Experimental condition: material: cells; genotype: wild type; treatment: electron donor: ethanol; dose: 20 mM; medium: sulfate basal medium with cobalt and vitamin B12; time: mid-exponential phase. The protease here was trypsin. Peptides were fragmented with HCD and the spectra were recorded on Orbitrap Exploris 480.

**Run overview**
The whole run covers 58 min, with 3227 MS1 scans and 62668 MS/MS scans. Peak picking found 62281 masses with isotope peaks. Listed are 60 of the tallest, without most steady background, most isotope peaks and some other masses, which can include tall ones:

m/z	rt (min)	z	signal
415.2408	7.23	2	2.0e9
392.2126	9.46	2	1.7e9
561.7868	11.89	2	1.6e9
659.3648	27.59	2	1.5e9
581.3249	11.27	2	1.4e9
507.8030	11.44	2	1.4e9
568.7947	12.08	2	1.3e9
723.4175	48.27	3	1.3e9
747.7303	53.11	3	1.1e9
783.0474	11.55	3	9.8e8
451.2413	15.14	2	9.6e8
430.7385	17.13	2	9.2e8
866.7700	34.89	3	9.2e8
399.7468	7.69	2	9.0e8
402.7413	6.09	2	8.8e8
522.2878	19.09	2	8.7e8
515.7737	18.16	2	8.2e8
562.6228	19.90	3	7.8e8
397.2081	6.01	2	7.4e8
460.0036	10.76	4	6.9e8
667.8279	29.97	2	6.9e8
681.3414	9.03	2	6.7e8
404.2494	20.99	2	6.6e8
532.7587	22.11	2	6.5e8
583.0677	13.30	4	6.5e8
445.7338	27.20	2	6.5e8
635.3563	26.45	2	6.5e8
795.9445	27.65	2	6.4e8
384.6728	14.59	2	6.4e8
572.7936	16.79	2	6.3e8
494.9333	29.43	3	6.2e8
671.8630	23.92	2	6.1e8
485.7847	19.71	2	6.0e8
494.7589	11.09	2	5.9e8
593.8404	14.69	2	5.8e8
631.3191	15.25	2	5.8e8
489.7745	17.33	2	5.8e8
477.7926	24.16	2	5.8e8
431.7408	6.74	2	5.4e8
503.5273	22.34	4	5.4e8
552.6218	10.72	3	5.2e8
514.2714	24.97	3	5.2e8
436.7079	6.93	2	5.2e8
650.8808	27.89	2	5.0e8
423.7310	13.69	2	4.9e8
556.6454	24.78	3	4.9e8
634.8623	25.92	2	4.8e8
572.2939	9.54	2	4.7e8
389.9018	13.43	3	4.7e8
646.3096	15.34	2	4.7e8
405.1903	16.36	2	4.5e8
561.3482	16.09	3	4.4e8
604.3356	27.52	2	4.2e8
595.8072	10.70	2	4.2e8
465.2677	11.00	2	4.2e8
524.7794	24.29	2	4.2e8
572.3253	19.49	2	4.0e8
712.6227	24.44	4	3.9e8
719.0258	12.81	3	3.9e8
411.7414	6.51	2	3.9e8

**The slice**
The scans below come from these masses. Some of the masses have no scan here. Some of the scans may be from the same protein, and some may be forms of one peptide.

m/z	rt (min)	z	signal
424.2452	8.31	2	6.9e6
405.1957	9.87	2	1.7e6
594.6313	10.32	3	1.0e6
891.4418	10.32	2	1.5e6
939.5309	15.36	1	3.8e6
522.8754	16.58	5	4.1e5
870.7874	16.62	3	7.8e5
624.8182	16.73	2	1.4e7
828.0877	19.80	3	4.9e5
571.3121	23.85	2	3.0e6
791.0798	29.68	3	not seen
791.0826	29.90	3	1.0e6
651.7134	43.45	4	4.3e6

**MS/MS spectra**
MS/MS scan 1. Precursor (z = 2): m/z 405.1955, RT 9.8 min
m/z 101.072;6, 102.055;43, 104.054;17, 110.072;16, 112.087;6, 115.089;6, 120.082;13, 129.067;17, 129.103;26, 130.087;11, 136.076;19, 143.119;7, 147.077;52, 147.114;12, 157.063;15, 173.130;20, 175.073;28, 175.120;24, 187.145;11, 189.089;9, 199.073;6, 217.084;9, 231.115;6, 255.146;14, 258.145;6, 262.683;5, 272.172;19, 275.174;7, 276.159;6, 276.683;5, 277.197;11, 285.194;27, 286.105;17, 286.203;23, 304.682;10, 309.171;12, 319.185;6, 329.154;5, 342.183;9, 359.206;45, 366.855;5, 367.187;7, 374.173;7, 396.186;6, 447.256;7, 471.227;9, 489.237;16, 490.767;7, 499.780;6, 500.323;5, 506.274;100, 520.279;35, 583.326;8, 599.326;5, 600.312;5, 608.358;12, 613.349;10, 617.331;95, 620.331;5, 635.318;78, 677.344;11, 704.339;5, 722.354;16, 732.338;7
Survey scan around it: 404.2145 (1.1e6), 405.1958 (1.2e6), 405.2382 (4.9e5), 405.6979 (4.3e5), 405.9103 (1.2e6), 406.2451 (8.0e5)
Assignments: {"102.06": "E immonium", "112.09": "R-NH3 immonium", "120.08": "F immonium", "147.08": "a2", "157.06": "b2-H2O", "175.07": "b2", "175.12": "y1", "189.09": "internal-SE-CO", "199.07": "internal-SE-H2O", "217.08": "internal-SE", "255.15": "y2-NH3", "272.17": "y2", "286.11": "b3-H2O", "342.18": "y3-NH3", "359.21": "y3", "396.19": "p-H2O++", "506.27": "y4", "635.32": "y5", "704.34": "y6-H2O", "722.35": "y6"}
Interpretation: SSEFSPR - 0.99
Protein: Uncharacterized protein (C3Y92_04955, A0A4P6HJI4, Solidesulfovibrio carbinolicus)

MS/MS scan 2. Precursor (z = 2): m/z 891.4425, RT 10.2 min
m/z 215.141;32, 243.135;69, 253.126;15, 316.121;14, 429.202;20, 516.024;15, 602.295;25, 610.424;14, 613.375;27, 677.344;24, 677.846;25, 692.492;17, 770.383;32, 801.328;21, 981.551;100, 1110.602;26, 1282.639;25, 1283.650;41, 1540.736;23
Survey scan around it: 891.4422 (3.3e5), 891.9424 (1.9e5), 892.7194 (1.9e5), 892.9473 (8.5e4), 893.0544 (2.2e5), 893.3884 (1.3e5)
Assignments: {"215.14": "a2", "243.14": "b2", "429.20": "b4", "613.38": "y6", "677.34": "y14++", "677.85": "y14++ isotope", "770.38": "y16++", "801.33": "b8", "981.55": "y10", "1110.60": "y11", "1282.64": "y13"}
Interpretation: IEADAGDEPAAERPAAAK - 0.90
Protein: Uncharacterized protein (C3Y92_04955, A0A4P6HJI4, Solidesulfovibrio carbinolicus)

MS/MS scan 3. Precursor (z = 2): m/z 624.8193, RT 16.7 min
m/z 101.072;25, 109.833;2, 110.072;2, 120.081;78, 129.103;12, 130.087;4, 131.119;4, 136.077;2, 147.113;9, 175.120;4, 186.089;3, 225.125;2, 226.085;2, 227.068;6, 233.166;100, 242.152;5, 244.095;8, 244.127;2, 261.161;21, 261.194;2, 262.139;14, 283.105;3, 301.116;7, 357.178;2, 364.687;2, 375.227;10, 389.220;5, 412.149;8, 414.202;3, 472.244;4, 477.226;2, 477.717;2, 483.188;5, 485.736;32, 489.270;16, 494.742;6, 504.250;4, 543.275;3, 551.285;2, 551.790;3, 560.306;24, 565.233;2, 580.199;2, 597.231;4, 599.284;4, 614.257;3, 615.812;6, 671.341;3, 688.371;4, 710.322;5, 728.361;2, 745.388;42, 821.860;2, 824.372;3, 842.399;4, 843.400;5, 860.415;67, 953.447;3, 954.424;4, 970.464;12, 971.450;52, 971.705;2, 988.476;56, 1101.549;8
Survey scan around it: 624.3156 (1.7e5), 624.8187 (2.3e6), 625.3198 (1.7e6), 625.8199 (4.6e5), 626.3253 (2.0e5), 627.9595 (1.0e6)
Assignments: {"101.07": "Q immonium", "120.08": "F immonium", "129.10": "y1-H2O", "130.09": "y1-NH3", "147.11": "y1", "186.09": "internal-GQ", "233.17": "a2", "242.15": "internal-LQ", "244.10": "internal-QD", "244.13": "y2-H2O", "261.16": "b2", "262.14": "y2", "301.12": "internal-QDG", "357.18": "internal-LQD", "364.69": "y7-NH3++", "375.23": "y3", "389.22": "b3", "414.20": "internal-LQDG", "472.24": "y4-NH3", "485.74": "y9-H2O++", "489.27": "y4", "494.74": "y9++", "504.25": "b4", "543.28": "y5-NH3", "551.29": "y10++", "551.79": "y10++ isotope", "560.31": "y5", "615.81": "p-H2O++", "671.34": "y6-NH3", "688.37": "y6", "728.36": "y7-NH3", "745.39": "y7", "842.40": "y8-H2O", "843.40": "y8-NH3", "860.42": "y8", "970.46": "b9-NH3", "971.45": "y9-NH3", "988.48": "y9", "1101.55": "y10"}
Interpretation: FLQDGQANLDK - 0.99
Protein: Uncharacterized protein (C3Y92_04955, A0A4P6HJI4, Solidesulfovibrio carbinolicus)

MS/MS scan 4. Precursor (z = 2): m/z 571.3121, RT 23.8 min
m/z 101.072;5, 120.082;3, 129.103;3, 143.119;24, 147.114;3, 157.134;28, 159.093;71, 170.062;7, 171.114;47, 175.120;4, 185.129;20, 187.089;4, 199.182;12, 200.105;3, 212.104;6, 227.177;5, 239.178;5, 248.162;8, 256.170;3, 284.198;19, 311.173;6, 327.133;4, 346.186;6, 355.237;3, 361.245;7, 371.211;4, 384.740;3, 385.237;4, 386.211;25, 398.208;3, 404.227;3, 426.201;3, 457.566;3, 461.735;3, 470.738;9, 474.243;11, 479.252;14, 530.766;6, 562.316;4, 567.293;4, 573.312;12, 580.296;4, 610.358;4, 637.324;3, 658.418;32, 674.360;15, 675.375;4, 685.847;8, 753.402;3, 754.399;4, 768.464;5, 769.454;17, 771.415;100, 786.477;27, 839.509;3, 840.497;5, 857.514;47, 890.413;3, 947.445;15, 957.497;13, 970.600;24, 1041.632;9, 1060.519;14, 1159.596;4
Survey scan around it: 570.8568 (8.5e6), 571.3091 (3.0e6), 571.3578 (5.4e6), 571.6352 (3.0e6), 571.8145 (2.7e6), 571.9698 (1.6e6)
Assignments: {"101.07": "Q immonium", "157.13": "a2", "159.09": "W immonium", "175.12": "y1", "185.13": "b2", "346.19": "y3", "371.21": "b3", "386.21": "y7++", "470.74": "y8-NH3++", "474.24": "y4", "479.25": "y8++", "573.31": "y5", "674.36": "y6", "753.40": "y7-H2O", "771.42": "y7", "957.50": "y8"}
Interpretation: AIWPTVQGNR - 0.99
Protein: Uncharacterized protein (C3Y92_04955, A0A4P6HJI4, Solidesulfovibrio carbinolicus)
Likely co-fragmented peptide: ILDPNVLGGEHYGTAR (3+), giving b2 227.18, y4 404.23, y5 567.29, y8 890.41, y9 947.45, y10 1060.52, y11 1159.60

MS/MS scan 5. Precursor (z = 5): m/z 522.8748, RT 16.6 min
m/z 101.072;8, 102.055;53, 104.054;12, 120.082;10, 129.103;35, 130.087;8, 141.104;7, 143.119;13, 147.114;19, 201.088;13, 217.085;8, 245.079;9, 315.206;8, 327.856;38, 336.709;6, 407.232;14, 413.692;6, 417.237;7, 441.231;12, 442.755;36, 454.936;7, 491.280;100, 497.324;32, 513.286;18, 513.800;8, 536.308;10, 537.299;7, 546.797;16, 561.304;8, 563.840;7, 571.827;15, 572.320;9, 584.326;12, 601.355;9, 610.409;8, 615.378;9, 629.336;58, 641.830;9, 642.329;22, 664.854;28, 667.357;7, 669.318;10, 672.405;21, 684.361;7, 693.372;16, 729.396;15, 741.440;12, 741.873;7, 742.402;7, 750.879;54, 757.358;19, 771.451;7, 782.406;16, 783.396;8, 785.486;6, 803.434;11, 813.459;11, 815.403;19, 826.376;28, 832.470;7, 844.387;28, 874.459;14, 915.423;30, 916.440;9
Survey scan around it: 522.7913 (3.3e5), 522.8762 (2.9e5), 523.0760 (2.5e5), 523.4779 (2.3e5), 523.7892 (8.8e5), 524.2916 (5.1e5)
Assignments: {"102.06": "E immonium", "129.10": "y1-H2O", "130.09": "y1-NH3", "147.11": "y1", "201.09": "internal-EA", "217.09": "internal-DE-CO", "245.08": "internal-DE", "327.86": "y10+++", "407.23": "y8++", "442.76": "y9++", "491.28": "y10++", "497.32": "internal-NLRI", "536.31": "b9++", "546.80": "y11-H2O++", "571.83": "b10++", "629.34": "b11++", "641.83": "y13++", "664.85": "b12++", "684.36": "y20+++", "693.37": "b13++", "741.87": "b14-H2O++", "750.88": "b14++", "813.46": "y8", "815.40": "b15++", "826.38": "y17-NH3++"}
Interpretation: KGPYNLRIEADAGDEPAAERPAAAK - 0.90
Protein: Uncharacterized protein (C3Y92_04955, A0A4P6HJI4, Solidesulfovibrio carbinolicus)
Likely co-fragmented peptide: FGHVPMILGPDKKK (3+), giving b4 441.23, b6 669.32, y6 672.41, b7 782.41

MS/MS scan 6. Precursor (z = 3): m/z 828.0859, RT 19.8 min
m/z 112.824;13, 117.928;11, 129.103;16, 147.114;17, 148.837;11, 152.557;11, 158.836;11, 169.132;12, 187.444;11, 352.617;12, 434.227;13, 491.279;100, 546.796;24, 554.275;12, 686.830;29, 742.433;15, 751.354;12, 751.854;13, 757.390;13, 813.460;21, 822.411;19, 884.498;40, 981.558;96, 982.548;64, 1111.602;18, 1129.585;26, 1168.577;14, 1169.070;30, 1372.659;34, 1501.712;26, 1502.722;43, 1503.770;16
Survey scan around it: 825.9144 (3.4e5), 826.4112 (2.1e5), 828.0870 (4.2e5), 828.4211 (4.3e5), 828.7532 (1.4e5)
Against scan 5, the neutral mass is about 128.10 Da lighter. Recurring here: scan 5's y1, y8 and y10++. Shifted by that mass, divided by the ion's charge: that scan's b14++ to 686.83 (b13++ here), b15++ to 751.35 (b14++ here).
Assignments: {"129.10": "y1-H2O", "147.11": "y1", "491.28": "y10++", "546.80": "y11-H2O++", "686.83": "b13++", "742.43": "y7", "751.35": "b14++", "751.85": "b14++ isotope", "813.46": "y8", "822.41": "p-NH3+++", "884.50": "y9", "981.56": "y10", "1129.59": "b10", "1168.58": "b23++", "1169.07": "b23++ isotope", "1372.66": "b13", "1501.71": "b14", "1502.72": "b14 isotope"}
Interpretation: GPYNLRIEADAGDEPAAERPAAAK - 0.90
Protein: Uncharacterized protein (C3Y92_04955, A0A4P6HJI4, Solidesulfovibrio carbinolicus)

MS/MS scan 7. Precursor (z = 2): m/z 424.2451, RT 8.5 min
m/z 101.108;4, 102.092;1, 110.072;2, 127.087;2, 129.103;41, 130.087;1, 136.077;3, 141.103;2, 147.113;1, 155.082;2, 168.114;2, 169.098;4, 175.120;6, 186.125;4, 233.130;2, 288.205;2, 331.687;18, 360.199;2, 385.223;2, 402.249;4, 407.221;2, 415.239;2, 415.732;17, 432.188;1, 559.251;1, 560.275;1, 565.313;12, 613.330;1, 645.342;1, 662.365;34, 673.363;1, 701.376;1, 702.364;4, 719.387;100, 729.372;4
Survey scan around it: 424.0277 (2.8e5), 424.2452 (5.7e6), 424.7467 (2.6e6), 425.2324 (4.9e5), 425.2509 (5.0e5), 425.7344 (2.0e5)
Assignments: {"101.11": "a1", "127.09": "internal-GP-CO", "136.08": "Y immonium", "155.08": "internal-GP", "168.11": "b2-H2O", "169.10": "b2-NH3", "175.12": "y1", "186.13": "b2", "288.21": "y2", "331.69": "y5++", "360.20": "y6++", "385.22": "y3-NH3", "402.25": "y3", "415.24": "p-H2O++", "415.73": "p-NH3++", "432.19": "internal-GPYN", "565.31": "y4", "645.34": "y5-NH3", "662.37": "y5", "702.36": "y6-NH3", "719.39": "y6"}
Interpretation: KGPYNLR - 0.99
Protein: Uncharacterized protein (C3Y92_04955, A0A4P6HJI4, Solidesulfovibrio carbinolicus)

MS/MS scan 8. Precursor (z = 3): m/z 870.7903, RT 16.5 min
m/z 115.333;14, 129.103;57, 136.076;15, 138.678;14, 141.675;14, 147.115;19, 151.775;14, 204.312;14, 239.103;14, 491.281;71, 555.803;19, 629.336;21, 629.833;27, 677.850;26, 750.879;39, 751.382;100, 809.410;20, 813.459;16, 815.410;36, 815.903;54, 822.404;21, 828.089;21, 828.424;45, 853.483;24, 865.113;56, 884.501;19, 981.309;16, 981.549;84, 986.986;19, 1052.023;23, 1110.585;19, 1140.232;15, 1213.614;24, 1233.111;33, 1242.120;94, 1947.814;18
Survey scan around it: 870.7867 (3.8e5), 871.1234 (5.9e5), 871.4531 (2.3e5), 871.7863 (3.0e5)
The same neutral mass as scan 5, at another charge and at about the same time. The peaks in common include that scan's b11++, b14++, b15++, y1, y8 and y10++.
Assignments: {"129.10": "y1-H2O", "136.08": "Y immonium", "147.12": "y1", "491.28": "y10++", "555.80": "y11++", "629.34": "b11++", "629.83": "b11++ isotope", "750.88": "b14++", "813.46": "y8", "815.41": "b15++", "828.09": "y24+++", "828.42": "y24+++ isotope", "865.11": "p-NH3+++", "884.50": "y9", "981.55": "y10", "1110.59": "y11", "1233.11": "y24-NH3++"}
Interpretation: KGPYNLRIEADAGDEPAAERPAAAK - 0.90
Protein: Uncharacterized protein (C3Y92_04955, A0A4P6HJI4, Solidesulfovibrio carbinolicus)

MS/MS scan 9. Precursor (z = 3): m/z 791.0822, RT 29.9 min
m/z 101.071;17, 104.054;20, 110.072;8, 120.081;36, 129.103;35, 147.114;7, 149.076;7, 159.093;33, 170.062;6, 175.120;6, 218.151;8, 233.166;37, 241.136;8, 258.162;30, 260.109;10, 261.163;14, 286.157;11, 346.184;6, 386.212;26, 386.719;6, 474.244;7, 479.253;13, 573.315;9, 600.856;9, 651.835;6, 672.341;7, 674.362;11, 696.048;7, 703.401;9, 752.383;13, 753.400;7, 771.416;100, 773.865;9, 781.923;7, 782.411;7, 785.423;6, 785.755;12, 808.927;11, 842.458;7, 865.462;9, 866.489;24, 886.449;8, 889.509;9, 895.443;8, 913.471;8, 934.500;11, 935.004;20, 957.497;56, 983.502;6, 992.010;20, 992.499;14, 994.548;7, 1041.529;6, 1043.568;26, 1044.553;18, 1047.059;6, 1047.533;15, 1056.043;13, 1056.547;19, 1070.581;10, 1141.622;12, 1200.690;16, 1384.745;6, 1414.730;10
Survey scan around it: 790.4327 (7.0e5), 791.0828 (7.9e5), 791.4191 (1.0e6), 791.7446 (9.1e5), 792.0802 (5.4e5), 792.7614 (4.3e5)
Against scan 3, the neutral mass is about 1122.60 Da heavier. The peaks in common include scan 3's b2. Moved by the same mass, divided by the ion's charge: that scan's y2 to 1384.75 (y12 here), y9++ to 1056.04 (y19++ here).
Assignments: {"101.07": "Q immonium", "120.08": "F immonium", "159.09": "W immonium", "175.12": "y1", "233.17": "a2", "261.16": "b2", "346.18": "y3", "386.21": "y7++", "474.24": "y4", "479.25": "y8++", "573.32": "y5", "674.36": "y6", "753.40": "y7-H2O", "771.42": "y7", "934.50": "y17++", "935.00": "y17++ isotope", "957.50": "y8", "983.50": "y18-NH3++", "992.01": "y18++", "1047.53": "y19-NH3++", "1056.04": "y19++", "1056.55": "y19++ isotope", "1070.58": "y9", "1141.62": "y10", "1384.75": "y12"}
Interpretation: FLQDGQANLDKAIWPTVQGNR - 0.99
Protein: Uncharacterized protein (C3Y92_04955, A0A4P6HJI4, Solidesulfovibrio carbinolicus)

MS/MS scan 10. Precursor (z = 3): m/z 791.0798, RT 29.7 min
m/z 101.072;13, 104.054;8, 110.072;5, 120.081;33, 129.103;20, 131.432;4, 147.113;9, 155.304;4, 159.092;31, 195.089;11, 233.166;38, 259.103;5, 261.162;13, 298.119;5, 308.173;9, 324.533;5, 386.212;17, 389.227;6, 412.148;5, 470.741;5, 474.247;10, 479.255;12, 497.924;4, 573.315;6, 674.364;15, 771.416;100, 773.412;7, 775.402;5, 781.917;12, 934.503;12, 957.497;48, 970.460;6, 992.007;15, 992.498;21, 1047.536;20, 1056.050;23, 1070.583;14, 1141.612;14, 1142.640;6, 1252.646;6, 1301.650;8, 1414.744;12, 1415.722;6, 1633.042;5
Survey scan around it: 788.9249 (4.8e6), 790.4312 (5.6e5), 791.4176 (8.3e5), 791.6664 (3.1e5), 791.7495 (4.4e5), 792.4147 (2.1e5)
Same precursor as scan 9 and at about the same time. The peaks in common include scan 9's y7++, y8, y8++, y9, y10, y17++, y18++ and y19++.
Assignments: {"101.07": "Q immonium", "120.08": "F immonium", "159.09": "W immonium", "233.17": "a2", "261.16": "b2", "386.21": "y7++", "470.74": "y8-NH3++", "474.25": "y4", "479.26": "y8++", "573.32": "y5", "674.36": "y6", "771.42": "y7", "934.50": "y17++", "957.50": "y8", "992.01": "y18++", "1047.54": "y19-NH3++", "1056.05": "y19++", "1070.58": "y9", "1141.61": "y10", "1301.65": "b12", "1414.74": "b13"}
Interpretation: FLQDGQANLDKAIWPTVQGNR - 0.99
Protein: Uncharacterized protein (C3Y92_04955, A0A4P6HJI4, Solidesulfovibrio carbinolicus)

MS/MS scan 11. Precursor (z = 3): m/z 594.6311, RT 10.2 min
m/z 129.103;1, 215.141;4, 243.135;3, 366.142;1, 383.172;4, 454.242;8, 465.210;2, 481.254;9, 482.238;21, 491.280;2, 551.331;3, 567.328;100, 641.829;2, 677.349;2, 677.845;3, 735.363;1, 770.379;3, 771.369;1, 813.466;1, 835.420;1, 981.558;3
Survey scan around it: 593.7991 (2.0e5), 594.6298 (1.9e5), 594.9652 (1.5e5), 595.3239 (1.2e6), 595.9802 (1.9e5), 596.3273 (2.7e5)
Same neutral mass as scan 2, at another charge and at about the same time. Shared peaks include scan 2's b2, y10, y14++ and y16++.
Assignments: {"129.10": "y1-H2O", "215.14": "a2", "243.14": "b2", "491.28": "y10++", "641.83": "y13++", "677.35": "y14++", "677.85": "y14++ isotope", "770.38": "y16++", "813.47": "y8", "981.56": "y10"}
Interpretation: IEADAGDEPAAERPAAAK - 0.90
Protein: Uncharacterized protein (C3Y92_04955, A0A4P6HJI4, Solidesulfovibrio carbinolicus)

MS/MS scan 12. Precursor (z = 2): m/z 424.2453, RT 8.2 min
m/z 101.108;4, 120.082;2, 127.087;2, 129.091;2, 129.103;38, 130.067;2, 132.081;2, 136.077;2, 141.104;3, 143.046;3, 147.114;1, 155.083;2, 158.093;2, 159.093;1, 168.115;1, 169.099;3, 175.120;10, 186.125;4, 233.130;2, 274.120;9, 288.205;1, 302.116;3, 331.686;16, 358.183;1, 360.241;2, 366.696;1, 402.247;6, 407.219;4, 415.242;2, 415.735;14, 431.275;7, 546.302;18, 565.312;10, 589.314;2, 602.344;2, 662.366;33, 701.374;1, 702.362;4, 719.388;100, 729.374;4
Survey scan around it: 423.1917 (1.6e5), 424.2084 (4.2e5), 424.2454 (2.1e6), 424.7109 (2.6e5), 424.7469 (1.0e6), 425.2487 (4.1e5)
The same precursor as scan 7 and at about the same time. Shared peaks include scan 7's b2, y1, y2, y3, y4, y5, y5++ and y6.
Assignments: {"101.11": "a1", "127.09": "internal-GP-CO", "136.08": "Y immonium", "155.08": "internal-GP", "158.09": "y1-NH3", "168.12": "b2-H2O", "169.10": "b2-NH3", "175.12": "y1", "186.13": "b2", "288.21": "y2", "331.69": "y5++", "402.25": "y3", "415.24": "p-H2O++", "415.74": "p-NH3++", "565.31": "y4", "662.37": "y5", "702.36": "y6-NH3", "719.39": "y6"}
Interpretation: KGPYNLR - 0.99
Protein: Uncharacterized protein (C3Y92_04955, A0A4P6HJI4, Solidesulfovibrio carbinolicus)

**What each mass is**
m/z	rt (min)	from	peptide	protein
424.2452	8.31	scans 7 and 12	KGPYNLR	Uncharacterized protein (A0A4P6HJI4)
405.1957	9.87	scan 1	SSEFSPR	Uncharacterized protein (A0A4P6HJI4)
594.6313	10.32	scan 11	IEADAGDEPAAERPAAAK	Uncharacterized protein (A0A4P6HJI4)
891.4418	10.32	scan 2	IEADAGDEPAAERPAAAK	Uncharacterized protein (A0A4P6HJI4)
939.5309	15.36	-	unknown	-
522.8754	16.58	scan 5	KGPYNLRIEADAGDEPAAERPAAAK	Uncharacterized protein (A0A4P6HJI4)
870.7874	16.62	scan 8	KGPYNLRIEADAGDEPAAERPAAAK	Uncharacterized protein (A0A4P6HJI4)
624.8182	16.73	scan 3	FLQDGQANLDK	Uncharacterized protein (A0A4P6HJI4)
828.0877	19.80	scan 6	GPYNLRIEADAGDEPAAERPAAAK	Uncharacterized protein (A0A4P6HJI4)
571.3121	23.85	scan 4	AIWPTVQGNR	Uncharacterized protein (A0A4P6HJI4)
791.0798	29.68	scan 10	FLQDGQANLDKAIWPTVQGNR	Uncharacterized protein (A0A4P6HJI4)
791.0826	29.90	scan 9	FLQDGQANLDKAIWPTVQGNR	Uncharacterized protein (A0A4P6HJI4)
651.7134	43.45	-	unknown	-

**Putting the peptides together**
- Scans 1, 2, 3, 4, 5, 6, 7, 8, 9, 10, 11 and 12: 8 peptides of Uncharacterized protein (C3Y92_04955, A0A4P6HJI4, Solidesulfovibrio carbinolicus). These scans cover residues 34-54, 92-116 and 181-187 of its 248 residues.